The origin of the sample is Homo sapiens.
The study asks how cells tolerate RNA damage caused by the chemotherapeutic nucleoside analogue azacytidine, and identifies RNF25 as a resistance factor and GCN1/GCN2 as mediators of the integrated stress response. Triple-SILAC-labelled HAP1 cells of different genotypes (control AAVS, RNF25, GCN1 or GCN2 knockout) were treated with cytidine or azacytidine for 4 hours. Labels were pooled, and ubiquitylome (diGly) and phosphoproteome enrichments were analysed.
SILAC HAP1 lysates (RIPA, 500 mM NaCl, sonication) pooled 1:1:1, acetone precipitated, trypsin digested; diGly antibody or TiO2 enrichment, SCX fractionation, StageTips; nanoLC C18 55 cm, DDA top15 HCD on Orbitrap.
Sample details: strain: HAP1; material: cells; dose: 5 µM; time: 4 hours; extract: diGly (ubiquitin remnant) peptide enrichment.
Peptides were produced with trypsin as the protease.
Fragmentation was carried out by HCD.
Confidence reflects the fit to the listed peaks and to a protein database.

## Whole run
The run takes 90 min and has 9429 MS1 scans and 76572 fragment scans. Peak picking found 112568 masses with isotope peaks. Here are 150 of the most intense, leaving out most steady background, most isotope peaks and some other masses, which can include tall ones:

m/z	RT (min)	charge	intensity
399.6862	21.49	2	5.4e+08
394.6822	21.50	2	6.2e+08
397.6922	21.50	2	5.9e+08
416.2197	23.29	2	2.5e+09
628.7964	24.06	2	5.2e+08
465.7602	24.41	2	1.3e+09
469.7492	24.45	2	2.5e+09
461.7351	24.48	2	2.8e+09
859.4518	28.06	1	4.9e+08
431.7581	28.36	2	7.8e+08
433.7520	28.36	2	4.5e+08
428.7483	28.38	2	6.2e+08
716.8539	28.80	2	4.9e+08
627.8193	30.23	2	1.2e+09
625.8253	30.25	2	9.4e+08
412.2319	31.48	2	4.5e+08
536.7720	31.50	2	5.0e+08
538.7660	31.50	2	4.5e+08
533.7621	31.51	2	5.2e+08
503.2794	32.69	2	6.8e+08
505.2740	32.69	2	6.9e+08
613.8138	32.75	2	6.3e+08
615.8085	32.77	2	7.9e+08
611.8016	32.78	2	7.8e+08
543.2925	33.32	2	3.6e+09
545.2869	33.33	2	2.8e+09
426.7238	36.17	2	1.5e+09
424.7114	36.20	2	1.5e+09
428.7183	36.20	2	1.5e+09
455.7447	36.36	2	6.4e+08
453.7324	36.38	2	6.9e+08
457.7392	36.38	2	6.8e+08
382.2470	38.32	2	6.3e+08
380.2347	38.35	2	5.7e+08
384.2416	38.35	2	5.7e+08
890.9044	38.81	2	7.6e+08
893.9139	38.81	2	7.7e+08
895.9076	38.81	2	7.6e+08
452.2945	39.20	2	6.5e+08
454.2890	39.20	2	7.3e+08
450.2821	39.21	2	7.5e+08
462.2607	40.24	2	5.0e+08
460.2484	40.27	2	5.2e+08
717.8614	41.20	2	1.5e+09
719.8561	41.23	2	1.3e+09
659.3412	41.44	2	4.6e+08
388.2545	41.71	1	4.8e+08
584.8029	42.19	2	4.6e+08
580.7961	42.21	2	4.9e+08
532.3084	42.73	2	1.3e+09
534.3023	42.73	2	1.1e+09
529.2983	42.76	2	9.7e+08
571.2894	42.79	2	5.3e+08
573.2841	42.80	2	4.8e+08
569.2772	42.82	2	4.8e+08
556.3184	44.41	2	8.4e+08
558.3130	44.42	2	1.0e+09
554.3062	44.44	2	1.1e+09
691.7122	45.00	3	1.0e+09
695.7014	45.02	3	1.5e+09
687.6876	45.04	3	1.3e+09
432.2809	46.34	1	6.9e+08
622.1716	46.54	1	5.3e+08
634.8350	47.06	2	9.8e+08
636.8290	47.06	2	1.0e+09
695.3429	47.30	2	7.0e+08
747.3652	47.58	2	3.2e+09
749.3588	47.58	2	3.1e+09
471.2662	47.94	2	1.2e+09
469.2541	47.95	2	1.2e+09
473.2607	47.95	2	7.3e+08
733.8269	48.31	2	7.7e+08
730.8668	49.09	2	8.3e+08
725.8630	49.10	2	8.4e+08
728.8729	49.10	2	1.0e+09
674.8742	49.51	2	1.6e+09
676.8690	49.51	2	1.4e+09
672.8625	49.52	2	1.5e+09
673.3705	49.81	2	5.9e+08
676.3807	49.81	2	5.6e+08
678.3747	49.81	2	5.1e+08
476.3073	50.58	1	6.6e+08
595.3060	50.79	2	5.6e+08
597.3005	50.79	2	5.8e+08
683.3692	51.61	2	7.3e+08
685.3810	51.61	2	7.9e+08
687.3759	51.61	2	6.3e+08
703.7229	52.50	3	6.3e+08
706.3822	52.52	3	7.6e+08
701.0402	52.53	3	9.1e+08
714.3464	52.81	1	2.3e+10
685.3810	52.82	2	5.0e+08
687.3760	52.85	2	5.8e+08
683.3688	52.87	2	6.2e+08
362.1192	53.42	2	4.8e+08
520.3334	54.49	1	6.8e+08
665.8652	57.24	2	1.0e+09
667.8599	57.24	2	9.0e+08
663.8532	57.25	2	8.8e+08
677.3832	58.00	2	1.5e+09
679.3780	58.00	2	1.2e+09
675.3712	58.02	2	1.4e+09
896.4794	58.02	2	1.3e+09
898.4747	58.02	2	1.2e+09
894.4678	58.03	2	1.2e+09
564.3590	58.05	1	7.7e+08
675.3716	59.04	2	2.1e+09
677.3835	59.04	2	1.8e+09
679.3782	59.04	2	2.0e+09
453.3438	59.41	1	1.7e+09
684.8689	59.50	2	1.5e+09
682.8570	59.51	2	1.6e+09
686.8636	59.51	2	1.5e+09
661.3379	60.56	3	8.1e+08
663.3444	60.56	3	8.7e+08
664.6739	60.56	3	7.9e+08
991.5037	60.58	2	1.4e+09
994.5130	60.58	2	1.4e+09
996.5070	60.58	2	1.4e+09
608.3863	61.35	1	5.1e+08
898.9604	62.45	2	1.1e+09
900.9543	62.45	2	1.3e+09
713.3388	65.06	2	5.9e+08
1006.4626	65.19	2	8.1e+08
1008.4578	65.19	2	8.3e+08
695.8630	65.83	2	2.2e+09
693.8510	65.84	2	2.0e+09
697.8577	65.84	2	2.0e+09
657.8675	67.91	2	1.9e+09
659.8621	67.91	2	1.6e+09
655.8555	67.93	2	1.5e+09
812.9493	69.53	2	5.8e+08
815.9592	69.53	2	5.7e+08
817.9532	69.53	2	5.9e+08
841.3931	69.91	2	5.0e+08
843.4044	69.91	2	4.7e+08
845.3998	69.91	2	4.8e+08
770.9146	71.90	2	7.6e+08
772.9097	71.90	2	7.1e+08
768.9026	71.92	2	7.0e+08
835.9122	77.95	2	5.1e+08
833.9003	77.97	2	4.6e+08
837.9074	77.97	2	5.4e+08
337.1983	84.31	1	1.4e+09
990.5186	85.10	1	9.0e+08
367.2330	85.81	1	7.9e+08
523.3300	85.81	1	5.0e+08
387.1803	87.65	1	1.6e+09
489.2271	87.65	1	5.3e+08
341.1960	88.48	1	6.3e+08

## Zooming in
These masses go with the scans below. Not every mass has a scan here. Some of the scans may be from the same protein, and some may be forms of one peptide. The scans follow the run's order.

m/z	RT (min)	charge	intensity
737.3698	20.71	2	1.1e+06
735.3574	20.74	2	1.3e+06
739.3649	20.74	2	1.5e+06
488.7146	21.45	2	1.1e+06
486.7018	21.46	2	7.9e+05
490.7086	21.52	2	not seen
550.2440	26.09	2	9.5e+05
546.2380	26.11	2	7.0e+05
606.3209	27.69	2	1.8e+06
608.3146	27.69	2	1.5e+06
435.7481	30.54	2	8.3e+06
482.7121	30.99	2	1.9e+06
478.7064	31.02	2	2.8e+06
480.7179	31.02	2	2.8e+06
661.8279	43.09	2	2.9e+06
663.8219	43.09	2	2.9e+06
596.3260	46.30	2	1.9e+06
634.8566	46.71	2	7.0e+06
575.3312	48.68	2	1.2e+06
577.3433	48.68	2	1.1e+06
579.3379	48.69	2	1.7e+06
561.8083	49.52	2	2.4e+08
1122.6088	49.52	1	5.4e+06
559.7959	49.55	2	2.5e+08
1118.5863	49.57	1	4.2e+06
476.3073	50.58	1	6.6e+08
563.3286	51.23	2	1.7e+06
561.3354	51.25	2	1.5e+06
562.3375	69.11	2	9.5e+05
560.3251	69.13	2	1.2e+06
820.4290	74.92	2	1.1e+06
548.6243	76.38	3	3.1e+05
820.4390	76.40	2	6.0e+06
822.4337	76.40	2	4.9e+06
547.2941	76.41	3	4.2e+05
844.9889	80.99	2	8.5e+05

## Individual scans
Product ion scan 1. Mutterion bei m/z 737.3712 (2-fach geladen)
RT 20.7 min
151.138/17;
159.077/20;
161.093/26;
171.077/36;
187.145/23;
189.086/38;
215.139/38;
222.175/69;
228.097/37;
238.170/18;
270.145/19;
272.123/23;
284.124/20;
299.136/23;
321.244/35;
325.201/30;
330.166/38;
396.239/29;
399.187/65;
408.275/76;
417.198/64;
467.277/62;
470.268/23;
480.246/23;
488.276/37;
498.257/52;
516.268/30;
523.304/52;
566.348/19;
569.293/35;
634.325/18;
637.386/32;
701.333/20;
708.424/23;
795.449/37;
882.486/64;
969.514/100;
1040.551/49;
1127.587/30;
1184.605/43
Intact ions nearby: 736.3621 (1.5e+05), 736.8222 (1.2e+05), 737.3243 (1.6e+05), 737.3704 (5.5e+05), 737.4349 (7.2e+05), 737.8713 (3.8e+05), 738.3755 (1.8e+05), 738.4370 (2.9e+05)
Top candidate: TSTGSASSSAAVAASSK[Label:2H(4)]
Estimated confidence: confident
Source protein: CAP-Gly domain-containing linker protein 2 (CLIP2, Q9UDT6)
Matched peaks:
151.14: y1 +K[Label:2H(4)]
238.17: y2 +S
325.20: y3 +S
396.24: y4 +A
467.28: y5 +A
566.35: y6 +V
637.39: y7 +A
708.42: y8 +A
795.45: y9 +S
882.49: y10 +S
969.51: y11 +S
1040.55: y12 +A
1127.59: y13 +S
1184.61: y14 +G
189.09: b2 +TS
634.33: y15-H2O²⁺
171.08: b2-H2O
272.12: b3-H2O
161.09: a2
159.08: int. TG

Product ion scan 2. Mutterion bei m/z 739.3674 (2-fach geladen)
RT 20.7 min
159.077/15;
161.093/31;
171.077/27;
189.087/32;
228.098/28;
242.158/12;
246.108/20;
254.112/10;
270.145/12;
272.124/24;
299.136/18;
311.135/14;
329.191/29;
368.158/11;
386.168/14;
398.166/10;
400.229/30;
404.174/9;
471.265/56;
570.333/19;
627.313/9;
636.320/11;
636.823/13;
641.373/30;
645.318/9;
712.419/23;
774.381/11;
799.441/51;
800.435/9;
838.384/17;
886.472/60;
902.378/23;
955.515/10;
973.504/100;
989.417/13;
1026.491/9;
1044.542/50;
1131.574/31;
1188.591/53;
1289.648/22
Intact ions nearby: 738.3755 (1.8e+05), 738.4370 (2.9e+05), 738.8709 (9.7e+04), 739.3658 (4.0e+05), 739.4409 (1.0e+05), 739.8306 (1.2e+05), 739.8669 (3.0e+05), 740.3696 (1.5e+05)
Compared with scan 1, this peptide measures about 3.99 Da heavier. Shared peaks include scan 1's b2. Moved by the same mass: that scan's y2 to 242.16, y3 to 329.19, y4 to 400.23, y5 to 471.27, y6 to 570.33.
Top candidate: TSTGSASSSAAVAASSK[Label:13C(6)15N(2)]
Estimated confidence: confident
Source protein: CAP-Gly domain-containing linker protein 2 (CLIP2, Q9UDT6)
Matched peaks:
242.16: y2 +SK[Label:13C(6)15N(2)]
329.19: y3 +S
400.23: y4 +A
471.27: y5 +A
570.33: y6 +V
641.37: y7 +A
799.44: y9 +SA
886.47: y10 +S
973.50: y11 +S
1044.54: y12 +A
1131.57: y13 +S
1188.59: y14 +G
1289.65: y15 +T
645.32: y15²⁺
189.09: b2 +TS
636.32: y15-H2O²⁺
171.08: b2-H2O
272.12: b3-H2O
161.09: a2
159.08: int. TG
228.10: int. STG-H2O
246.11: int. STG
636.82: y15-H2O²⁺+i

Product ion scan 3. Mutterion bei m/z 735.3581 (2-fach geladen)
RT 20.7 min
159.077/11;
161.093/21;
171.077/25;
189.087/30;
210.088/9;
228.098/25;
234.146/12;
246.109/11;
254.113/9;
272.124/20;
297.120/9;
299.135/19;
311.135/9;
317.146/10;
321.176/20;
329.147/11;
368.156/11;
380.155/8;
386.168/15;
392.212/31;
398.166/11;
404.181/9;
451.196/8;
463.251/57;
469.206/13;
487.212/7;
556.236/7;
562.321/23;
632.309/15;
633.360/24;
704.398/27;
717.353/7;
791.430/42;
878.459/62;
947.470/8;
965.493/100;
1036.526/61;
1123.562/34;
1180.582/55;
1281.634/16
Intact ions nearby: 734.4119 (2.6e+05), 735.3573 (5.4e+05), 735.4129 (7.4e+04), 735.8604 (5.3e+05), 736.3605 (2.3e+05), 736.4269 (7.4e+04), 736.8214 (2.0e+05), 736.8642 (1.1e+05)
Relative to scan 1, this peptide measures about 4.03 Da lighter. Shared peaks include scan 1's b2. Moved by the same mass: scan 1's y2 to 234.15, y3 to 321.18, y4 to 392.21, y5 to 463.25, y6 to 562.32.
Top candidate: TSTGSASSSAAVAASSK
Estimated confidence: confident
Source protein: CAP-Gly domain-containing linker protein 2 (CLIP2, Q9UDT6)
Matched peaks:
234.15: y2 +SK
321.18: y3 +S
392.21: y4 +A
463.25: y5 +A
562.32: y6 +V
633.36: y7 +A
704.40: y8 +A
791.43: y9 +S
878.46: y10 +S
965.49: y11 +S
1036.53: y12 +A
1123.56: y13 +S
1180.58: y14 +G
1281.63: y15 +T
189.09: b2 +TS
947.47: y11-H2O
632.31: y15-H2O²⁺
171.08: b2-H2O
272.12: b3-H2O
329.15: b4-H2O
487.21: b6-H2O
161.09: a2
159.08: int. TG
228.10: int. STG-H2O
246.11: int. STG
317.15: int. TGSA

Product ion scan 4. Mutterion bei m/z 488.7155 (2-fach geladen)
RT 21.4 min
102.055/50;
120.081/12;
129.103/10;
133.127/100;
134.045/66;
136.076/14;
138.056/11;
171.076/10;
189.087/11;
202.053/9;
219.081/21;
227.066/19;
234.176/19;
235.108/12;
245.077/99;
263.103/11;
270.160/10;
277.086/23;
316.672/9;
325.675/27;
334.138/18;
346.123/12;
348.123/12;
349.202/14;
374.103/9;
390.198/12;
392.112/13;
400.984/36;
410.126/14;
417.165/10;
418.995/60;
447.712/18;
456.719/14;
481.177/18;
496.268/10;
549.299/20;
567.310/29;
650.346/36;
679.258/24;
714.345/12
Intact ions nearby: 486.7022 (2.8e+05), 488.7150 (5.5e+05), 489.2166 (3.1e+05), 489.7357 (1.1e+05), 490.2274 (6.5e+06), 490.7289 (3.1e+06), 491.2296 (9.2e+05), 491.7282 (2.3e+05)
Top candidate: TK[Label:2H(4)]DFAM[Oxidation]ED
Estimated confidence: confident
Source protein: Protein arginine N-methyltransferase 6 (PRMT6, Q96LA8)
Matched peaks:
134.05: y1 +D
410.13: y3 +M[Oxidation]E
234.18: b2 +TK[Label:2H(4)]
349.20: b3 +D
496.27: b4 +F
567.31: b5 +A
714.35: b6 +M[Oxidation]
245.08: y2-H2O
346.12: y3-CH4SO
392.11: y3-H2O
417.17: y4-CH4SO
679.26: y6-CH4SO
549.30: b5-H2O
650.35: b6-CH4SO
456.72: prec-CH4SO²⁺
334.14: int. DFA
348.12: int. AM[Oxidation]E
481.18: int. DFAM[Oxidation]
102.06: imm(E)
120.08: imm(F)

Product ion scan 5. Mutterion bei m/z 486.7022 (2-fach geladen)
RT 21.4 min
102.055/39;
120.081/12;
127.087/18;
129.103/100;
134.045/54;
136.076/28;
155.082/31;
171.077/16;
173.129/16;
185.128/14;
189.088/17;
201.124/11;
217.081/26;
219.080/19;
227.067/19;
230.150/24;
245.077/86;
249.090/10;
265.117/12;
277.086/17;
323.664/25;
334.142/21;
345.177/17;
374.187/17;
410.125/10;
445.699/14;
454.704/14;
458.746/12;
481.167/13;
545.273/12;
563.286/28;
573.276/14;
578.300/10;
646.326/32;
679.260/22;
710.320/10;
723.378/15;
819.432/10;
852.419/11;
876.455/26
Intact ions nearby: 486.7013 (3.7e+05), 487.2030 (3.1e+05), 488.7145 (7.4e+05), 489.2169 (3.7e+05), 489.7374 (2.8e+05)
Compared with scan 4, this peptide measures about 4.03 Da lighter. The peaks in common include scan 4's y1 and y3. Moved by the same mass: scan 4's b2 to 230.15, b3 to 345.18, b5 to 563.29, b6 to 710.32.
Top candidate: TKDFAM[Oxidation]ED
Estimated confidence: confident
Source protein: Protein arginine N-methyltransferase 6 (PRMT6, Q96LA8)
Matched peaks:
134.05: y1 +D
410.13: y3 +M[Oxidation]E
481.17: y4 +A
230.15: b2 +TK
345.18: b3 +D
563.29: b5 +FA
710.32: b6 +M[Oxidation]
245.08: y2-H2O
679.26: y6-CH4SO
545.27: b5-H2O
454.70: prec-CH4SO²⁺
334.14: int. DFA
102.06: imm(E)
120.08: imm(F)

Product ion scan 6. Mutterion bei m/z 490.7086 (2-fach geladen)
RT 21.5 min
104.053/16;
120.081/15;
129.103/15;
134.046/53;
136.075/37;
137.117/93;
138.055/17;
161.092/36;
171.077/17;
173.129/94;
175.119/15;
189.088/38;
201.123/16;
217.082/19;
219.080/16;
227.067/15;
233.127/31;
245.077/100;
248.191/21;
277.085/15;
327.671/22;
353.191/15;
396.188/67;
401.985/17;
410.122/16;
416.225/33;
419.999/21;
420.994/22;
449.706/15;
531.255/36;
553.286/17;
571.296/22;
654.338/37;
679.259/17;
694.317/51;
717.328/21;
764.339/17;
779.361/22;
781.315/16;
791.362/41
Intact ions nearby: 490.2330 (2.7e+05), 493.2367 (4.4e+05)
Top candidate: TK[Label:13C(6)15N(2)]DFAM[Oxidation]ED
Estimated confidence: unlikely
Source protein: Protein arginine N-methyltransferase 6 (PRMT6, Q96LA8), if the peptide is right
Matched peaks:
134.05: y1 +D
410.12: y3 +M[Oxidation]E
353.19: b3 +TK[Label:13C(6)15N(2)]D
571.30: b5 +FA
245.08: y2-H2O
679.26: y6-CH4SO
553.29: b5-H2O
654.34: b6-CH4SO
104.05: imm(M)
120.08: imm(F)

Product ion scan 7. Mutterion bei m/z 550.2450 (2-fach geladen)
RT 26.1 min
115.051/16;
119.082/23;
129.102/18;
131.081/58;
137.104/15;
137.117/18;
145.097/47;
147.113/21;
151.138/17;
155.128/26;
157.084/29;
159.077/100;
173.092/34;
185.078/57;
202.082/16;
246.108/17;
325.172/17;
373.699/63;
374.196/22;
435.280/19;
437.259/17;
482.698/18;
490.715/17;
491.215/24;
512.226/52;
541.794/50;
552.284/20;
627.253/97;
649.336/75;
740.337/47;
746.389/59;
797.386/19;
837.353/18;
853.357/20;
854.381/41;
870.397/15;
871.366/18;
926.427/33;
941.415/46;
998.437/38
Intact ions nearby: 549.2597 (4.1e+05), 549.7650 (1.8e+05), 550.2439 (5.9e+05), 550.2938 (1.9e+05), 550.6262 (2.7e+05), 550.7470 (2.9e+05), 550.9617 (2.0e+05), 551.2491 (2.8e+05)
Top candidate: TGSNIDC[+125.0477]EK[+8.0142]
Estimated confidence: probable
Source protein: Caspase-9 (CASP9, P55211)
Matched peaks:
155.13: y1 +K[+8.0142]
512.23: y3 +C[+125.0477]E
627.25: y4 +D
740.34: y5 +I
854.38: y6 +N
941.42: y7 +S
998.44: y8 +G
159.08: b2 +TG
246.11: b3 +S
137.12: y1-H2O
837.35: y6-NH3
490.72: y8-H2O²⁺
131.08: a2
202.08: int. SN

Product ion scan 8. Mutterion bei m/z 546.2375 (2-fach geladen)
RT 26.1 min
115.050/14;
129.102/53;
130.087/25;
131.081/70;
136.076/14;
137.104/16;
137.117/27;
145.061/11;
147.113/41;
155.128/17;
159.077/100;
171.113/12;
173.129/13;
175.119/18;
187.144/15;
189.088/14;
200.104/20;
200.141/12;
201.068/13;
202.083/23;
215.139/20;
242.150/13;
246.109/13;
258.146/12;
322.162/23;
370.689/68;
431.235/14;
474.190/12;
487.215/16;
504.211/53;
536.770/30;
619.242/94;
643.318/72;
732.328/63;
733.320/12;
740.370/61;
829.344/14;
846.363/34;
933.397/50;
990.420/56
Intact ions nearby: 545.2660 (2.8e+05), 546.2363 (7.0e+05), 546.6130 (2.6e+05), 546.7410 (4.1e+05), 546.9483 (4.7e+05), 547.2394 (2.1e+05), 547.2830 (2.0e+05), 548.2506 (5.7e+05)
Against scan 7, the neutral mass is about 8.02 Da lighter. Recurring here: that scan's b2 and b3. Shifted by that mass: scan 7's y1 to 147.11, y3 to 504.21, y4 to 619.24, y5 to 732.33, y6 to 846.36.
Top candidate: TGSNIDC[+125.0477]EK
Estimated confidence: probable
Source protein: Caspase-9 (CASP9, P55211)
Matched peaks:
147.11: y1 +K
504.21: y3 +C[+125.0477]E
619.24: y4 +D
732.33: y5 +I
846.36: y6 +N
933.40: y7 +S
990.42: y8 +G
159.08: b2 +TG
246.11: b3 +S
129.10: y1-H2O
130.09: y1-NH3
258.15: y2-H2O
829.34: y6-NH3
131.08: a2
145.06: int. GS
202.08: int. SN

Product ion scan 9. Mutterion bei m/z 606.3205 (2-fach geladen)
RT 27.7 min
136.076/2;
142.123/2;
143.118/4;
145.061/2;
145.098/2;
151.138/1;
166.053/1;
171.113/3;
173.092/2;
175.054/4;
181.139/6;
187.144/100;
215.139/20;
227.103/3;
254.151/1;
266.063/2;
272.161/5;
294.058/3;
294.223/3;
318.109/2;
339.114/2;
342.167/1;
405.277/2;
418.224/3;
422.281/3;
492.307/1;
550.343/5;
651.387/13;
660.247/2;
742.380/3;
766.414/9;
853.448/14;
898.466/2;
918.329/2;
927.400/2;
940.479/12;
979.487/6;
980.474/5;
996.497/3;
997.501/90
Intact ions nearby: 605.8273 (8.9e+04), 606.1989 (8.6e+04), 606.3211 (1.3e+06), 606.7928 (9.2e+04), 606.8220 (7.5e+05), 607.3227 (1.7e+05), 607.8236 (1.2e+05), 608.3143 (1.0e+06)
Top candidate: TLGSSDTQQLR[Label:13C(6)]
Estimated confidence: confident
Source protein: BUD13 homolog (BUD13, Q9BRD0)
Matched peaks:
181.14: y1 +R[Label:13C(6)]
294.22: y2 +L
422.28: y3 +Q
550.34: y4 +Q
651.39: y5 +T
766.41: y6 +D
853.45: y7 +S
940.48: y8 +S
997.50: y9 +G
215.14: b2 +TL
272.16: b3 +G
418.22: y7-H2O²⁺
979.49: y9-H2O
980.47: y9-NH3
254.15: b3-H2O
187.14: a2
143.12: int. LG-CO
145.06: int. GS
171.11: int. LG

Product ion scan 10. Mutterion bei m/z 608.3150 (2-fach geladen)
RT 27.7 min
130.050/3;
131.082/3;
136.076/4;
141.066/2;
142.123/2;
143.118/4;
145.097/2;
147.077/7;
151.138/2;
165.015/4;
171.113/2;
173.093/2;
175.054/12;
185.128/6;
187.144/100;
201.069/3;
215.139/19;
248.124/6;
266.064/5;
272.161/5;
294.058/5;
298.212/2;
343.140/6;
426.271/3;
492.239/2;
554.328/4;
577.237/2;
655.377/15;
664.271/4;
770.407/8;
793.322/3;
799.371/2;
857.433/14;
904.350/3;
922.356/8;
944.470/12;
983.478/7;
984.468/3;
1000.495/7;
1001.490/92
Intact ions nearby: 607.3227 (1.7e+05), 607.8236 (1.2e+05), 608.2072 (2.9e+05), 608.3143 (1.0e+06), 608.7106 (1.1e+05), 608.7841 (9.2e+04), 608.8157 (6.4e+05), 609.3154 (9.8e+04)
Compared with scan 9, the neutral mass is about 3.99 Da heavier. Shared peaks include that scan's b2 and b3. Shifted by that mass: that scan's y1 to 185.13, y2 to 298.21, y3 to 426.27, y4 to 554.33, y5 to 655.38.
Top candidate: TLGSSDTQQLR[Label:13C(6)15N(4)]
Estimated confidence: confident
Source protein: BUD13 homolog (BUD13, Q9BRD0)
Matched peaks:
185.13: y1 +R[Label:13C(6)15N(4)]
298.21: y2 +L
426.27: y3 +Q
554.33: y4 +Q
655.38: y5 +T
770.41: y6 +D
857.43: y7 +S
944.47: y8 +S
1001.49: y9 +G
215.14: b2 +TL
272.16: b3 +G
983.48: y9-H2O
984.47: y9-NH3
492.24: y9-H2O²⁺
187.14: a2
143.12: int. LG-CO
171.11: int. LG

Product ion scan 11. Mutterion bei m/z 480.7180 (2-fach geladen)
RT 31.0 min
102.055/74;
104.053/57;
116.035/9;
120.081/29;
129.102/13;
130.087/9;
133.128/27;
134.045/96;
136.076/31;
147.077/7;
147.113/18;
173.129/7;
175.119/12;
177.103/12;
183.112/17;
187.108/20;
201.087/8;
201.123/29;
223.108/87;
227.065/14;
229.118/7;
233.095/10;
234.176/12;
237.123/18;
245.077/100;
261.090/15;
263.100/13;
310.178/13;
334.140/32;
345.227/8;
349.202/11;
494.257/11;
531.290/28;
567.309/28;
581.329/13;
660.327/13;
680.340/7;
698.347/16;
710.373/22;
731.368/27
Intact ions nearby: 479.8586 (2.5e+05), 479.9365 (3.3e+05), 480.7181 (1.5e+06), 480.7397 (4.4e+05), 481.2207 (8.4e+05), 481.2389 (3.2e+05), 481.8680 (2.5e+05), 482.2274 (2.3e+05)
Compared with scan 4, the neutral mass is about 16.00 Da lighter. The peaks in common include that scan's b2, b3, b5 and y1. Moved by the same mass: scan 4's b6 to 698.35.
Top candidate: TK[Label:2H(4)]DFAMED
Estimated confidence: confident
Source protein: Protein arginine N-methyltransferase 6 (PRMT6, Q96LA8)
Matched peaks:
134.05: y1 +D
234.18: b2 +TK[Label:2H(4)]
349.20: b3 +D
567.31: b5 +FA
698.35: b6 +M
116.04: y1-H2O
245.08: y2-H2O
680.34: b6-H2O
334.14: int. DFA
102.06: imm(E)
104.05: imm(M)
120.08: imm(F)

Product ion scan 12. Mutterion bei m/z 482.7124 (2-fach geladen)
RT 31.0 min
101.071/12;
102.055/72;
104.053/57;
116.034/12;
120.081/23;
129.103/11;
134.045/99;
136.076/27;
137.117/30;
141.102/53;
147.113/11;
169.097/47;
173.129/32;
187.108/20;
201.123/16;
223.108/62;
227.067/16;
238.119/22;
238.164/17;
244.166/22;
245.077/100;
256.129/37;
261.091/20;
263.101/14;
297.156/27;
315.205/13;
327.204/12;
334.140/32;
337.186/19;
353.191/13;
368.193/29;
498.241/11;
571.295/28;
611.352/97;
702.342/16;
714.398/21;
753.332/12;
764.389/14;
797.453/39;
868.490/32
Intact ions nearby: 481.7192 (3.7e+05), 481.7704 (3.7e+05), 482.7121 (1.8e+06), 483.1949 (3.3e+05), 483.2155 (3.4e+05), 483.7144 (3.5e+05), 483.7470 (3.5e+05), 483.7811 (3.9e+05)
Against scan 11, the neutral mass is about 3.99 Da heavier. The peaks in common include scan 11's y1. Shifted by that mass: scan 11's b2 to 238.16, b3 to 353.19, b5 to 571.30, b6 to 702.34.
Top candidate: TK[Label:13C(6)15N(2)]DFAMED
Estimated confidence: confident
Source protein: Protein arginine N-methyltransferase 6 (PRMT6, Q96LA8)
Matched peaks:
134.05: y1 +D
238.16: b2 +TK[Label:13C(6)15N(2)]
353.19: b3 +D
571.30: b5 +FA
702.34: b6 +M
116.03: y1-H2O
245.08: y2-H2O
334.14: int. DFA
102.06: imm(E)
104.05: imm(M)
120.08: imm(F)

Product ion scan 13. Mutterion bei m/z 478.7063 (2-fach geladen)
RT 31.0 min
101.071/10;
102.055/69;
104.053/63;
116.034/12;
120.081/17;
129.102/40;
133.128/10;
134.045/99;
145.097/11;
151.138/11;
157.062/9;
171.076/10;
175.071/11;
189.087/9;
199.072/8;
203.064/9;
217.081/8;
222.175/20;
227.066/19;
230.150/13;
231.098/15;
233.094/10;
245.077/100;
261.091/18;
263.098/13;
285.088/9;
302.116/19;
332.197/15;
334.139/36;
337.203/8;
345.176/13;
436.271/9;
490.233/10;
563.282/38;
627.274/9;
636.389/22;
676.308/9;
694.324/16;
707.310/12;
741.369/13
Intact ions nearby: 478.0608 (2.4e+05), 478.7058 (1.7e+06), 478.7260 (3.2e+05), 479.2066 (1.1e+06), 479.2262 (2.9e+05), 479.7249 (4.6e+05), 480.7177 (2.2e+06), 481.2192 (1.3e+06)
Compared with scan 11, this peptide measures about 4.02 Da lighter. The peaks in common include scan 11's y1. Moved by the same mass: that scan's b2 to 230.15, b3 to 345.18, b5 to 563.28, b6 to 694.32.
Top candidate: TKDFAMED
Estimated confidence: confident
Source protein: Protein arginine N-methyltransferase 6 (PRMT6, Q96LA8)
Matched peaks:
134.05: y1 +D
230.15: b2 +TK
345.18: b3 +D
563.28: b5 +FA
694.32: b6 +M
116.03: y1-H2O
245.08: y2-H2O
676.31: b6-H2O
233.09: int. ME-CO
261.09: int. ME
334.14: int. DFA
102.06: imm(E)
104.05: imm(M)
120.08: imm(F)

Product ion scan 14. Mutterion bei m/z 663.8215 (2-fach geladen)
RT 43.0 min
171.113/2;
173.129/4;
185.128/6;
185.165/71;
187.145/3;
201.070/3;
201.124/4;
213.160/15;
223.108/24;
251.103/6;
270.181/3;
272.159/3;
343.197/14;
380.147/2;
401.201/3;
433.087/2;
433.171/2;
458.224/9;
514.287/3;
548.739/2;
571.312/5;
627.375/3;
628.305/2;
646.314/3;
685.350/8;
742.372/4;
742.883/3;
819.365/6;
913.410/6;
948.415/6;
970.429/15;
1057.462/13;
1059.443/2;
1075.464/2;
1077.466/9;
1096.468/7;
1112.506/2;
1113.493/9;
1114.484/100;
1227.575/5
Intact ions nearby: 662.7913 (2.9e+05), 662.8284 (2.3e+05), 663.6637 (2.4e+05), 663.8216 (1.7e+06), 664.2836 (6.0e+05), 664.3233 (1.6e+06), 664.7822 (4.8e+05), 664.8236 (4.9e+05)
Top candidate: VIGSGC[+125.0477]NLDSAR[+10.0083]
Estimated confidence: probable
Source protein: L-lactate dehydrogenase A chain (LDHA, P00338) (or a close relative)
Matched peaks:
185.13: y1 +R[+10.0083]
343.20: y3 +SA
458.22: y4 +D
571.31: y5 +L
685.35: y6 +N
913.41: y7 +C[+125.0477]
970.43: y8 +G
1057.46: y9 +S
1114.48: y10 +G
1227.58: y11 +I
213.16: b2 +VI
270.18: b3 +G
1096.47: y10-H2O
548.74: y10-H2O²⁺
185.17: a2
171.11: int. IG

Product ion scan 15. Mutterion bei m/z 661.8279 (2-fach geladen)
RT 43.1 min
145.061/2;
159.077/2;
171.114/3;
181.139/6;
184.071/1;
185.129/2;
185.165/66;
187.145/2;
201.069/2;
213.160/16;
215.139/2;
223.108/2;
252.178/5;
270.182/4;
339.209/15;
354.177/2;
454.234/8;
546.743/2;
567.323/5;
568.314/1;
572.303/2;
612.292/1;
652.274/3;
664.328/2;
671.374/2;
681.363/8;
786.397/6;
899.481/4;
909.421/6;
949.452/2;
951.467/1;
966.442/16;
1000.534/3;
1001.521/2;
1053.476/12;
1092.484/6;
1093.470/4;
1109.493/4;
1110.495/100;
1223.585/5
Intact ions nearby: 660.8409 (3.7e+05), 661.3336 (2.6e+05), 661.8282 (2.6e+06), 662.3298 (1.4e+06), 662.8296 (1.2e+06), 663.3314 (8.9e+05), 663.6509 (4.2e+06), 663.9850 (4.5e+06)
Against scan 14, the neutral mass is about 3.99 Da lighter. The peaks in common include scan 14's b2 and b3. Moved by the same mass: scan 14's y1 to 181.14, y3 to 339.21, y4 to 454.23, y5 to 567.32, y6 to 681.36.
Top candidate: VIGSGC[+125.0477]NLDSAR[+6.0201]
Estimated confidence: probable
Source protein: L-lactate dehydrogenase A chain (LDHA, P00338) (or a close relative)
Matched peaks:
181.14: y1 +R[+6.0201]
252.18: y2 +A
339.21: y3 +S
454.23: y4 +D
567.32: y5 +L
681.36: y6 +N
909.42: y7 +C[+125.0477]
966.44: y8 +G
1053.48: y9 +S
1110.50: y10 +G
1223.59: y11 +I
612.29: y11²⁺
213.16: b2 +VI
270.18: b3 +G
1092.48: y10-H2O
1093.47: y10-NH3
546.74: y10-H2O²⁺
185.17: a2
145.06: int. GS
159.08: int. SA
171.11: int. IG

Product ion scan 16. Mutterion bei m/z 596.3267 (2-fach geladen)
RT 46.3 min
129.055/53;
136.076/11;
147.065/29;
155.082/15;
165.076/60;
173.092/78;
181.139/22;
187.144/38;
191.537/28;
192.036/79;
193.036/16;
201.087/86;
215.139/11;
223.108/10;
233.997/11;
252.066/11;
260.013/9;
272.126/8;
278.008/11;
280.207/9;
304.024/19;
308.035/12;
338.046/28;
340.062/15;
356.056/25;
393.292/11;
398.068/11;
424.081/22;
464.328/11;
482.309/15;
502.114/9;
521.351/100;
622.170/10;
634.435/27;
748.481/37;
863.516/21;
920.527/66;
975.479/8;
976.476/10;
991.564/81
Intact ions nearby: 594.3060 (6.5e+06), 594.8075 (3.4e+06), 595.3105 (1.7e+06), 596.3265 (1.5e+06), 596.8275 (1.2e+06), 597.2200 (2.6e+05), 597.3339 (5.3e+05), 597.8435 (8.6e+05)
Top candidate: AEAGDNLGALVR[Label:13C(6)]
Estimated confidence: confident
Source protein: Elongation factor Tu, mitochondrial (TUFM, P49411)
Matched peaks:
181.14: y1 +R[Label:13C(6)]
280.21: y2 +V
393.29: y3 +L
464.33: y4 +A
521.35: y5 +G
634.44: y6 +L
748.48: y7 +N
920.53: y9 +GD
991.56: y10 +A
201.09: b2 +AE
272.13: b3 +A
173.09: a2

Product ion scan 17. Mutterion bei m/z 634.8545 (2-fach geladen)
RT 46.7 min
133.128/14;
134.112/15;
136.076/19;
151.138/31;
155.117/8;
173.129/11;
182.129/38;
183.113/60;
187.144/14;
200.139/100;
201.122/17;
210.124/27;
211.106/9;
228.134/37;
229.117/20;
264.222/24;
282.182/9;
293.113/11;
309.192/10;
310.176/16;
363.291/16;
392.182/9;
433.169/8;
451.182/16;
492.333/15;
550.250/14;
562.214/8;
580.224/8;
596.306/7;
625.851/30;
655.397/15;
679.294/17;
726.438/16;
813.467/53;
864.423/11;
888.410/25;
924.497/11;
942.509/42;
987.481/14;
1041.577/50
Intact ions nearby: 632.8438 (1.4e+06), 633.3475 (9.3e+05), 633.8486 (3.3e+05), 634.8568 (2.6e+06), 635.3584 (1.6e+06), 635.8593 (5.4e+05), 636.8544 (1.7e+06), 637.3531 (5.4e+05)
Top candidate: QVVESAYEVIK[Label:2H(4)]
Estimated confidence: confident
Source protein: L-lactate dehydrogenase A chain (LDHA, P00338)
Matched peaks:
151.14: y1 +K[Label:2H(4)]
264.22: y2 +I
363.29: y3 +V
492.33: y4 +E
655.40: y5 +Y
726.44: y6 +A
813.47: y7 +S
942.51: y8 +E
1041.58: y9 +V
228.13: b2 +QV
133.13: y1-H2O
134.11: y1-NH3
924.50: y8-H2O
210.12: b2-H2O
211.11: b2-NH3
309.19: b3-H2O
310.18: b3-NH3
596.31: b6-H2O
888.41: b8-H2O
987.48: b9-H2O
200.14: a2
625.85: prec-H2O²⁺
201.12: int. VE-CO
229.12: int. VE
293.11: int. YE
392.18: int. YEV
451.18: int. ESAY
136.08: imm(Y)

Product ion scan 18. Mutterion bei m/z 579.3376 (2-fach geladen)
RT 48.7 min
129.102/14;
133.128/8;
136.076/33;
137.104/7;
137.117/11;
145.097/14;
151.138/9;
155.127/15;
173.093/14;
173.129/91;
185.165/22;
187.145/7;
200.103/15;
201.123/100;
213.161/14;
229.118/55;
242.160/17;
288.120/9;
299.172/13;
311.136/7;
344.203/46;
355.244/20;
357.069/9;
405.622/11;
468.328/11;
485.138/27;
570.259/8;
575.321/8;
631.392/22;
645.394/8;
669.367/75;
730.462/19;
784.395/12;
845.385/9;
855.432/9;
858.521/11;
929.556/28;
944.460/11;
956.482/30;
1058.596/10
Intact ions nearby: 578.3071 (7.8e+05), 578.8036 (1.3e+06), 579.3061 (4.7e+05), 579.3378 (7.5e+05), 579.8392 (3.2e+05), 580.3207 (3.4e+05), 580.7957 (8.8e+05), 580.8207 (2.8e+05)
Top candidate: VEAQVYILSK[Label:13C(6)15N(2)]
Estimated confidence: confident
Source protein: Elongation factor Tu, mitochondrial (TUFM, P49411)
Matched peaks:
155.13: y1 +K[Label:13C(6)15N(2)]
242.16: y2 +S
355.24: y3 +L
468.33: y4 +I
631.39: y5 +Y
730.46: y6 +V
858.52: y7 +Q
929.56: y8 +A
1058.60: y9 +E
229.12: b2 +VE
137.12: y1-H2O
201.12: a2
299.17: int. AQV
136.08: imm(Y)

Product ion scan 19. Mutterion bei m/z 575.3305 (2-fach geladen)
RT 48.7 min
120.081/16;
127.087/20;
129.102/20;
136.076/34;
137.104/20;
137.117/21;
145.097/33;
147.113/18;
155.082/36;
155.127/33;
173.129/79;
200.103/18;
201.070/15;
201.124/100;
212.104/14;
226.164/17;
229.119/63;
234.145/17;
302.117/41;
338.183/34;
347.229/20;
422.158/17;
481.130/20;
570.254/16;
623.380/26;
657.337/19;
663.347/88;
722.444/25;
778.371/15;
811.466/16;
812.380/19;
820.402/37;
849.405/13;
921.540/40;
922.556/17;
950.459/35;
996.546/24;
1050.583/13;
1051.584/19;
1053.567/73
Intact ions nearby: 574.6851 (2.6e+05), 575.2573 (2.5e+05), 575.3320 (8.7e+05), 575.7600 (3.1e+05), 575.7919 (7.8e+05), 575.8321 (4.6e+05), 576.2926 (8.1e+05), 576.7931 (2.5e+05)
Compared with scan 18, the neutral mass is about 8.01 Da lighter. Shared peaks include that scan's b2. Shifted by that mass: scan 18's y1 to 147.11, y2 to 234.15, y3 to 347.23, y5 to 623.38, y6 to 722.44.
Top candidate: VEAQVYILSK
Estimated confidence: confident
Source protein: Elongation factor Tu, mitochondrial (TUFM, P49411)
Matched peaks:
147.11: y1 +K
234.15: y2 +S
347.23: y3 +L
623.38: y5 +YI
722.44: y6 +V
921.54: y8 +AQ
1050.58: y9 +E
229.12: b2 +VE
129.10: y1-H2O
201.12: a2
136.08: imm(Y)
Another precursor seems to contribute: SITADPLDYR, 2+, precursor 575.79. Ions: y2 338.18, y5 663.35, y6 778.37, y7 849.41, y8 950.46

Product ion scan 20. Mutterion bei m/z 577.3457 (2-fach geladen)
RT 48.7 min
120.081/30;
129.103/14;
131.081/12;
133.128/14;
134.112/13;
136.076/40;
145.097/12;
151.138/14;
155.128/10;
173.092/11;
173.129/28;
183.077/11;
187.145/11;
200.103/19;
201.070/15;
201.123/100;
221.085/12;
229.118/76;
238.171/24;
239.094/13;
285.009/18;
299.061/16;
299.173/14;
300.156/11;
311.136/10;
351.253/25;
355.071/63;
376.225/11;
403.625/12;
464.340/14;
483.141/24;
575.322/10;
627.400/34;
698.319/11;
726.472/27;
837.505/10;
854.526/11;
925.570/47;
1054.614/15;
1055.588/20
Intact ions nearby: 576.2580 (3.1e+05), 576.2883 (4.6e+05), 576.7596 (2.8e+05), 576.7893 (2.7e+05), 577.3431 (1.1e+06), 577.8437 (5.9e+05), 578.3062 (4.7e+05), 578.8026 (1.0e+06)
Compared with scan 19, the neutral mass is about 4.03 Da heavier. Recurring here: that scan's b2. Moved by the same mass: scan 19's y1 to 151.14, y2 to 238.17, y3 to 351.25, y5 to 627.40, y6 to 726.47.
Top candidate: VEAQVYILSK[Label:2H(4)]
Estimated confidence: confident
Source protein: Elongation factor Tu, mitochondrial (TUFM, P49411)
Matched peaks:
151.14: y1 +K[Label:2H(4)]
238.17: y2 +S
351.25: y3 +L
464.34: y4 +I
627.40: y5 +Y
726.47: y6 +V
854.53: y7 +Q
925.57: y8 +A
1054.61: y9 +E
229.12: b2 +VE
300.16: b3 +A
133.13: y1-H2O
134.11: y1-NH3
837.51: y7-NH3
201.12: a2
200.10: int. AQ
299.17: int. AQV
376.23: int. VYI
136.08: imm(Y)

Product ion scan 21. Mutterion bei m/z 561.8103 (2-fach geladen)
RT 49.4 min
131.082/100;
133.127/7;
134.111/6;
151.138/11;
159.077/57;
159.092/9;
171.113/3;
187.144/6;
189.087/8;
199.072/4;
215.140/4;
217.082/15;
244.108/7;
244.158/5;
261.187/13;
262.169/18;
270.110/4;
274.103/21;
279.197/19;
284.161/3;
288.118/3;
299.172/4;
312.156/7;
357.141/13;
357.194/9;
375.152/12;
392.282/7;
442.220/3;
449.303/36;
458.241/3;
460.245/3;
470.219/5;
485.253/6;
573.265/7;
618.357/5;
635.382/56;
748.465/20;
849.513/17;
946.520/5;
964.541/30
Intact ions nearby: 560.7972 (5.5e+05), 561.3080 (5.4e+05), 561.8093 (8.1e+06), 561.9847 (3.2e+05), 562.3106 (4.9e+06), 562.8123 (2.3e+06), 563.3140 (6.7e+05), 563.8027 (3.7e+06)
Top candidate: SADTLWGIQK[Label:2H(4)]
Estimated confidence: confident
Source protein: L-lactate dehydrogenase A chain (LDHA, P00338)
Matched peaks:
151.14: y1 +K[Label:2H(4)]
279.20: y2 +Q
392.28: y3 +I
449.30: y4 +G
635.38: y5 +W
748.47: y6 +L
849.51: y7 +T
964.54: y8 +D
159.08: b2 +SA
274.10: b3 +D
375.15: b4 +T
133.13: y1-H2O
134.11: y1-NH3
261.19: y2-H2O
262.17: y2-NH3
618.36: y5-NH3
357.14: b4-H2O
131.08: a2
171.11: int. GI
187.14: int. TL-CO
189.09: int. DT-CO
199.07: int. DT-H2O
215.14: int. TL
217.08: int. DT
244.11: int. WG
270.11: int. ADT-H2O
288.12: int. ADT
299.17: int. GIQ
357.19: int. LWG
458.24: int. TLWG
485.25: int. WGIQ
159.09: imm(W)

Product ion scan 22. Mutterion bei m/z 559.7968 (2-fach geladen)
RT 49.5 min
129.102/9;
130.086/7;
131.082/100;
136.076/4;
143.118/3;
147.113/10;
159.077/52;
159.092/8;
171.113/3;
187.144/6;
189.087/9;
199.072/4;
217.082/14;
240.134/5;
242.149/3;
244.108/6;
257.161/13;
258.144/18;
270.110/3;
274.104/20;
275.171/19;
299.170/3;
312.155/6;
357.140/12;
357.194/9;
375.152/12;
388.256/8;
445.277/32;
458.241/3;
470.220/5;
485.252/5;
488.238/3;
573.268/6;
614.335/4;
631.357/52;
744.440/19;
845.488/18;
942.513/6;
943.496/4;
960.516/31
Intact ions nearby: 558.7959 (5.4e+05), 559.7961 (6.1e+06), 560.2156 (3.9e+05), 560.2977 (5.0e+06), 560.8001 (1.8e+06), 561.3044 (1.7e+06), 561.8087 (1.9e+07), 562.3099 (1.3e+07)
Against scan 21, the neutral mass is about 4.03 Da lighter. Recurring here: that scan's b2, b3 and b4. Moved by the same mass: that scan's y1 to 147.11, y2 to 275.17, y3 to 388.26, y4 to 445.28, y5 to 631.36.
Top candidate: SADTLWGIQK
Estimated confidence: confident
Source protein: L-lactate dehydrogenase A chain (LDHA, P00338)
Matched peaks:
147.11: y1 +K
275.17: y2 +Q
388.26: y3 +I
445.28: y4 +G
631.36: y5 +W
744.44: y6 +L
845.49: y7 +T
960.52: y8 +D
159.08: b2 +SA
274.10: b3 +D
375.15: b4 +T
488.24: b5 +L
129.10: y1-H2O
130.09: y1-NH3
257.16: y2-H2O
258.14: y2-NH3
614.34: y5-NH3
942.51: y8-H2O
943.50: y8-NH3
357.14: b4-H2O
470.22: b5-H2O
131.08: a2
143.12: int. GI-CO
171.11: int. GI
189.09: int. DT-CO
199.07: int. DT-H2O
217.08: int. DT
242.15: int. IQ
244.11: int. WG
299.17: int. GIQ
357.19: int. LWG
458.24: int. TLWG
485.25: int. WGIQ
159.09: imm(W)

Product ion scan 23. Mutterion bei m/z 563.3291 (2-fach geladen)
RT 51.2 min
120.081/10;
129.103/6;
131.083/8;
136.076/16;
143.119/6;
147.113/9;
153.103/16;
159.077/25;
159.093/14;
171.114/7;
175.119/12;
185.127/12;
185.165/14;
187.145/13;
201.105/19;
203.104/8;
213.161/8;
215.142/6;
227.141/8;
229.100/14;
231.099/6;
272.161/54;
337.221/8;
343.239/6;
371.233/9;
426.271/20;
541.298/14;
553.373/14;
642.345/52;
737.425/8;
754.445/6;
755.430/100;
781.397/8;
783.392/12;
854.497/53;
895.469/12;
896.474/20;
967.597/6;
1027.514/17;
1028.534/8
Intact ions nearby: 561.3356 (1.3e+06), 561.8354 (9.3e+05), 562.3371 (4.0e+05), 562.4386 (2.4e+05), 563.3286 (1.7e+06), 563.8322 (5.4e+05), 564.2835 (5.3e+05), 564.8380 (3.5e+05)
Top candidate: TGLVLTDIQR[Label:13C(6)15N(4)]
Estimated confidence: confident
Source protein: BUD13 homolog (BUD13, Q9BRD0)
Matched peaks:
185.13: y1 +R[Label:13C(6)15N(4)]
426.27: y3 +IQ
541.30: y4 +D
642.35: y5 +T
755.43: y6 +L
854.50: y7 +V
159.08: b2 +TG
272.16: b3 +L
371.23: b4 +V
737.43: y6-H2O
131.08: a2
143.12: int. GL-CO
171.11: int. GL
185.17: int. LV-CO
213.16: int. LV

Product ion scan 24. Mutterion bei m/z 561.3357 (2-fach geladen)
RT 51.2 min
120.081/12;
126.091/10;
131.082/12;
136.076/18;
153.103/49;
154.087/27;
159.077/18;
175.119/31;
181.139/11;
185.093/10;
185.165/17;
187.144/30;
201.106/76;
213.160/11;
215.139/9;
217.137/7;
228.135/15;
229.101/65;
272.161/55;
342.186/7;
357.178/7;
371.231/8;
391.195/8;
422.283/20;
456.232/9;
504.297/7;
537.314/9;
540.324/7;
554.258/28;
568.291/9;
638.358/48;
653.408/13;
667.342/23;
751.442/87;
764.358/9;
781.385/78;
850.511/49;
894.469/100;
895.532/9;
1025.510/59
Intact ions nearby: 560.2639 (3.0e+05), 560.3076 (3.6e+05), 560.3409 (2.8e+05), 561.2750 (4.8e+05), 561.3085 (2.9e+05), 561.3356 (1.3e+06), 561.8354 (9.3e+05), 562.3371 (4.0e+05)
Relative to scan 23, the neutral mass is about 3.99 Da lighter. Shared peaks include scan 23's b2, b3 and b4. Shifted by that mass: scan 23's y1 to 181.14, y3 to 422.28, y4 to 537.31, y5 to 638.36, y6 to 751.44.
Top candidate: TGLVLTDIQR[Label:13C(6)]
Estimated confidence: confident
Source protein: BUD13 homolog (BUD13, Q9BRD0)
Matched peaks:
181.14: y1 +R[Label:13C(6)]
422.28: y3 +IQ
537.31: y4 +D
638.36: y5 +T
751.44: y6 +L
850.51: y7 +V
159.08: b2 +TG
272.16: b3 +L
371.23: b4 +V
131.08: a2
357.18: int. DIQ

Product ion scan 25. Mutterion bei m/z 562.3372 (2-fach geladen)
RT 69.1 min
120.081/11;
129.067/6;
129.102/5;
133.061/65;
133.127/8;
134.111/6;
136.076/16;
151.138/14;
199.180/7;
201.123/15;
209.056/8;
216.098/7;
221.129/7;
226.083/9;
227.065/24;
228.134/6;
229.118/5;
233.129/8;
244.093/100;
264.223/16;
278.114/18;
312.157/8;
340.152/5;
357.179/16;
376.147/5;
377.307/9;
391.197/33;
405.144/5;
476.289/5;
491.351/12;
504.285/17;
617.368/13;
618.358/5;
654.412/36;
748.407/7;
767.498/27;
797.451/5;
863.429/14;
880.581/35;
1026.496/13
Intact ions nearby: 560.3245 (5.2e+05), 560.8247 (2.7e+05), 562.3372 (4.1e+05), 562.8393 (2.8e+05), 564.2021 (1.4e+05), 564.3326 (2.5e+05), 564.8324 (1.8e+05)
Top candidate: DQLIYNLLK[Label:2H(4)]
Estimated confidence: confident
Source protein: L-lactate dehydrogenase A chain (LDHA, P00338)
Matched peaks:
151.14: y1 +K[Label:2H(4)]
264.22: y2 +L
377.31: y3 +L
491.35: y4 +N
654.41: y5 +Y
767.50: y6 +I
880.58: y7 +L
244.09: b2 +DQ
357.18: b3 +L
133.13: y1-H2O
134.11: y1-NH3
226.08: b2-H2O
227.07: b2-NH3
340.15: b3-NH3
216.10: a2
228.13: int. NL
278.11: int. YN
391.20: int. IYN
504.29: int. LIYN
136.08: imm(Y)

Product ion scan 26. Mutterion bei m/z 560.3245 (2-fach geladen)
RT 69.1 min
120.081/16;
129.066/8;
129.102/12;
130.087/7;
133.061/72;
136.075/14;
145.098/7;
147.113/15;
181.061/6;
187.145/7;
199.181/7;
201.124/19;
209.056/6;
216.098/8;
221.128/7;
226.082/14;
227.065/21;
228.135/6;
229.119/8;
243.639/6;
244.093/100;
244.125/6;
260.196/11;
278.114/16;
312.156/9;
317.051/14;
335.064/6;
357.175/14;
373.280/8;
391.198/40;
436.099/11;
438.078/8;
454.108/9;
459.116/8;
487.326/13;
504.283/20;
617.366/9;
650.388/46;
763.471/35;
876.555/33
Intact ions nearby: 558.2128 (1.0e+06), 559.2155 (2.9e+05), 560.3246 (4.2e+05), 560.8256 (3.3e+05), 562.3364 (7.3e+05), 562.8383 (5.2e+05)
Against scan 25, this peptide measures about 4.03 Da lighter. Recurring here: scan 25's b2 and b3. Shifted by that mass: that scan's y1 to 147.11, y2 to 260.20, y3 to 373.28, y4 to 487.33, y5 to 650.39.
Top candidate: DQLIYNLLK
Estimated confidence: confident
Source protein: L-lactate dehydrogenase A chain (LDHA, P00338)
Matched peaks:
147.11: y1 +K
260.20: y2 +L
373.28: y3 +L
487.33: y4 +N
650.39: y5 +Y
763.47: y6 +I
876.56: y7 +L
244.09: b2 +DQ
357.18: b3 +L
129.10: y1-H2O
130.09: y1-NH3
226.08: b2-H2O
227.07: b2-NH3
216.10: a2
228.14: int. NL
278.11: int. YN
391.20: int. IYN
504.28: int. LIYN
136.08: imm(Y)

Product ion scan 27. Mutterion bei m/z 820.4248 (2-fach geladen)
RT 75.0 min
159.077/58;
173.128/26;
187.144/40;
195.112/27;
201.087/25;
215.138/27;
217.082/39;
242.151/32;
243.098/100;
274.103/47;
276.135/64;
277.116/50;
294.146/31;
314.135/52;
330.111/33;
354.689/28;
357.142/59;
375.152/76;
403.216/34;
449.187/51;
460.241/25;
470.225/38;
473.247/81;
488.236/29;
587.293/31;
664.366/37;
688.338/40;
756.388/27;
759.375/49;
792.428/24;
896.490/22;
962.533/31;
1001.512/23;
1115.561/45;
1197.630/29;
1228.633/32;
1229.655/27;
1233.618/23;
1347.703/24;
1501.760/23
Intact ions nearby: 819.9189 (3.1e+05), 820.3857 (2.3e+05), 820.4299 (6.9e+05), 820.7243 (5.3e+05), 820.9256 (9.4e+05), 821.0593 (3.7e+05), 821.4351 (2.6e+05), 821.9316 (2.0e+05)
Relative to scan 22, the neutral mass is about 521.26 Da heavier. Shared peaks include that scan's b2, b3, b4 and b5.
Top candidate: SADTLW[Trp->Kynurenin]GIQKELQF
Estimated confidence: probable
Source protein: L-lactate dehydrogenase A chain (LDHA, P00338)
Matched peaks:
294.15: y2 +QF
664.37: y5 +KEL
792.43: y6 +Q
962.53: y8 +GI
159.08: b2 +SA
274.10: b3 +D
375.15: b4 +T
488.24: b5 +L
1233.62: b11
276.14: y2-H2O
277.12: y2-NH3
357.14: b4-H2O
470.23: b5-H2O
460.24: a5

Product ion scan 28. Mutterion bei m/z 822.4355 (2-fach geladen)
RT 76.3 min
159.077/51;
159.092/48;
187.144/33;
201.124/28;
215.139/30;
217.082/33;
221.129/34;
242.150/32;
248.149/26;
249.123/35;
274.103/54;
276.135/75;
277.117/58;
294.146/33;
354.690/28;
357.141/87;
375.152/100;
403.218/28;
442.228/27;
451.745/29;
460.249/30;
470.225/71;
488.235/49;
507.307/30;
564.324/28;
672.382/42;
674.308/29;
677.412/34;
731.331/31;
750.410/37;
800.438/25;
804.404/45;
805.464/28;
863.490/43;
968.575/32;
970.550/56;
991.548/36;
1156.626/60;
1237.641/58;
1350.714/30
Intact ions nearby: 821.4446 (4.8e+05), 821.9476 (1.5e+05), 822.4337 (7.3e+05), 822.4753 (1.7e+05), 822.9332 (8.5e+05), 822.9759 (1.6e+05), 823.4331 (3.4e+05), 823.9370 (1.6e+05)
Against scan 27, this peptide measures about 4.02 Da heavier. The peaks in common include that scan's b2, b3, b4, b5 and y2. Moved by the same mass: scan 27's b11 to 1237.64.
Top candidate: SADTLWGIQK[Label:13C(6)15N(2)]ELQF
Estimated confidence: confident
Source protein: L-lactate dehydrogenase A chain (LDHA, P00338)
Matched peaks:
294.15: y2 +QF
672.38: y5 +K[Label:13C(6)15N(2)]EL
800.44: y6 +Q
970.55: y8 +GI
1156.63: y9 +W
159.08: b2 +SA
274.10: b3 +D
375.15: b4 +T
488.24: b5 +L
674.31: b6 +W
731.33: b7 +G
1237.64: b11
1350.71: b12 +L
276.14: y2-H2O
277.12: y2-NH3
357.14: b4-H2O
470.23: b5-H2O
187.14: int. TL-CO
215.14: int. TL
217.08: int. DT
242.15: int. IQ
507.31: int. IQK[Label:13C(6)15N(2)]E
159.09: imm(W)

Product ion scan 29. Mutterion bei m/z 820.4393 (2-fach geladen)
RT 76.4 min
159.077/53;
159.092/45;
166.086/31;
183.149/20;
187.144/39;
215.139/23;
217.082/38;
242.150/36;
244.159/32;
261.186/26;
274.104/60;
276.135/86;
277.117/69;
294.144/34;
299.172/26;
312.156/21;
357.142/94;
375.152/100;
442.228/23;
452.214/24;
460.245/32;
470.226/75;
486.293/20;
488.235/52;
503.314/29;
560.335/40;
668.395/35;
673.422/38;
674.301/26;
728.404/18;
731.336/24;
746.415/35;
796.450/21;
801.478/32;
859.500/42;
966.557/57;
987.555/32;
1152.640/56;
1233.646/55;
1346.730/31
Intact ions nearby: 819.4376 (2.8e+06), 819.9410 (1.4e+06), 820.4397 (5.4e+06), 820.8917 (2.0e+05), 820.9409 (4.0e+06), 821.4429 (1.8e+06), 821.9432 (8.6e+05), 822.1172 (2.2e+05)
Relative to scan 21, the neutral mass is about 517.26 Da heavier. Recurring here: that scan's b2, b3 and b4. Shifted by that mass: scan 21's y1 to 668.40 (y5 here), y2 to 796.45 (y6 here), y4 to 966.56 (y8 here), y5 to 1152.64 (y9 here).
Top candidate: SADTLWGIQK[Label:2H(4)]ELQF
Estimated confidence: confident
Source protein: L-lactate dehydrogenase A chain (LDHA, P00338)
Matched peaks:
166.09: y1 +F
294.14: y2 +Q
668.40: y5 +K[Label:2H(4)]EL
796.45: y6 +Q
966.56: y8 +GI
1152.64: y9 +W
159.08: b2 +SA
274.10: b3 +D
375.15: b4 +T
488.24: b5 +L
731.34: b7 +WG
1233.65: b11
1346.73: b12 +L
276.14: y2-H2O
277.12: y2-NH3
357.14: b4-H2O
470.23: b5-H2O
187.14: int. TL-CO
215.14: int. TL
217.08: int. DT
242.15: int. IQ
261.19: int. QK[Label:2H(4)]
299.17: int. GIQ
503.31: int. IQK[Label:2H(4)]E
159.09: imm(W)

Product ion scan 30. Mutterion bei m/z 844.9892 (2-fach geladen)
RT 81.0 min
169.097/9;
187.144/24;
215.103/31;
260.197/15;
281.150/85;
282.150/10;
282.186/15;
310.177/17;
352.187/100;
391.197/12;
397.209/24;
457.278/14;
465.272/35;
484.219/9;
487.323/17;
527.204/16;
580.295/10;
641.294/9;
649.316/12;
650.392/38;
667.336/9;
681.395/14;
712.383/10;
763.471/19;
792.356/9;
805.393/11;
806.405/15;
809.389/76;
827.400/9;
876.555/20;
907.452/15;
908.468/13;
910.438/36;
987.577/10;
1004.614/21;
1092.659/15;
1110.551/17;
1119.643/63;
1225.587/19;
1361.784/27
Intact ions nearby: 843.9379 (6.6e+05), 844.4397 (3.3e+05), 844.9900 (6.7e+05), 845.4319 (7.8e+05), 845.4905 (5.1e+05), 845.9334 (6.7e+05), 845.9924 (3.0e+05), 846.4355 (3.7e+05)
Relative to scan 26, this peptide measures about 569.33 Da heavier. Shared peaks include that scan's y2, y4, y5, y6 and y7.
Top candidate: [Acetyl]-ATLK[GG]DQLIYNLLK
Estimated confidence: confident
Source protein: L-lactate dehydrogenase A chain (LDHA, P00338)
Matched peaks:
260.20: y2 +LK
487.32: y4 +NL
650.39: y5 +Y
763.47: y6 +I
876.56: y7 +L
1004.61: y8 +Q
1119.64: y9 +D
1361.78: y10 +K[GG]
681.40: y10²⁺
215.10: b2 +[Acetyl]-AT
310.18: b3-H2O
667.34: b5-H2O
391.20: int. IYN
457.28: int. TLK[GG]

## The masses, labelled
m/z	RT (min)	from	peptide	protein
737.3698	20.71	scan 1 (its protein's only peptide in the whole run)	TSTGSASSSAAVAASSK[Label:2H(4)]	CLIP2 (rests on one peptide)
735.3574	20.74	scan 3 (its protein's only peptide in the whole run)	TSTGSASSSAAVAASSK	CLIP2 (rests on one peptide)
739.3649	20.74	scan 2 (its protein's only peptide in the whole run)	TSTGSASSSAAVAASSK[Label:13C(6)15N(2)]	CLIP2 (rests on one peptide)
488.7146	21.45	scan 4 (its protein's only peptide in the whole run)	TK[Label:2H(4)]DFAM[Oxidation]ED	PRMT6 (rests on one peptide)
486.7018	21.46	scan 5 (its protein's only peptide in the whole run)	TKDFAM[Oxidation]ED	PRMT6 (rests on one peptide)
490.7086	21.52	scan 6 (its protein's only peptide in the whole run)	TK[Label:13C(6)15N(2)]DFAM[Oxidation]ED (only a guess)	PRMT6, if the peptide is right (rests on one peptide)
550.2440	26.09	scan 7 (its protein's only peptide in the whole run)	TGSNIDC[+125.0477]EK[+8.0142]	CASP9 (rests on one peptide)
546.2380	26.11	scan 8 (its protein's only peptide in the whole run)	TGSNIDC[+125.0477]EK	CASP9 (rests on one peptide)
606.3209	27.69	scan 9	TLGSSDTQQLR[Label:13C(6)]	BUD13
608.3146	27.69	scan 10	TLGSSDTQQLR[Label:13C(6)15N(4)]	BUD13
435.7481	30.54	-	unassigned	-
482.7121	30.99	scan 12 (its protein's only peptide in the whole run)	TK[Label:13C(6)15N(2)]DFAMED	PRMT6 (rests on one peptide)
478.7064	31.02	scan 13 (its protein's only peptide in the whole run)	TKDFAMED	PRMT6 (rests on one peptide)
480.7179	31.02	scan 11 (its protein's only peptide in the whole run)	TK[Label:2H(4)]DFAMED	PRMT6 (rests on one peptide)
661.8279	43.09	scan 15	VIGSGC[+125.0477]NLDSAR[+6.0201]	LDHA (or a close relative)
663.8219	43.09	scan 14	VIGSGC[+125.0477]NLDSAR[+10.0083]	LDHA (or a close relative)
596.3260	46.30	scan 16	AEAGDNLGALVR[Label:13C(6)]	TUFM
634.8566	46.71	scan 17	QVVESAYEVIK[Label:2H(4)]	LDHA
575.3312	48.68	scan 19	VEAQVYILSK	TUFM
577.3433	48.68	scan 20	VEAQVYILSK[Label:2H(4)]	TUFM
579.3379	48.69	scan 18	VEAQVYILSK[Label:13C(6)15N(2)]	TUFM
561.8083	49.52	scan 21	SADTLWGIQK[Label:2H(4)]	LDHA
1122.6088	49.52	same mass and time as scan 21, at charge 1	SADTLWGIQK[Label:2H(4)]	LDHA
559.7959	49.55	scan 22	SADTLWGIQK	LDHA
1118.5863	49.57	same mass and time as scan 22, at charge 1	SADTLWGIQK	LDHA
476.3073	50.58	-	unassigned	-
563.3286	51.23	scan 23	TGLVLTDIQR[Label:13C(6)15N(4)]	BUD13
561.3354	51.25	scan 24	TGLVLTDIQR[Label:13C(6)]	BUD13
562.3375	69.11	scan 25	DQLIYNLLK[Label:2H(4)]	LDHA
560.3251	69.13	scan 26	DQLIYNLLK	LDHA
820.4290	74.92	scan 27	SADTLW[Trp->Kynurenin]GIQKELQF	LDHA
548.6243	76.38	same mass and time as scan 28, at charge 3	SADTLWGIQK[Label:13C(6)15N(2)]ELQF	LDHA
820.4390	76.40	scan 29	SADTLWGIQK[Label:2H(4)]ELQF	LDHA
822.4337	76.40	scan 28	SADTLWGIQK[Label:13C(6)15N(2)]ELQF	LDHA
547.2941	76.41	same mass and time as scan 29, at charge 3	SADTLWGIQK[Label:2H(4)]ELQF	LDHA
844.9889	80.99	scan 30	[Acetyl]-ATLK[GG]DQLIYNLLK	LDHA

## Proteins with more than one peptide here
- Scans 9, 10, 23 and 24: 2 peptides of BUD13 homolog (BUD13, Q9BRD0). These scans cover residues 255-265 and 428-437 of its 619 residues.
- Scans 14, 15, 17, 21, 22, 25, 26, 27, 28, 29 and 30: 6 peptides of L-lactate dehydrogenase A chain (LDHA, P00338). These scans cover residues 2-14, 158-169, 233-243 and 319-332 of its 332 residues. 1 of the peptides could also come from a close relative.
- Scans 16, 18, 19 and 20: 2 peptides of Elongation factor Tu, mitochondrial (TUFM, P49411). These scans cover residues 319-330 and 355-364 of its 455 residues.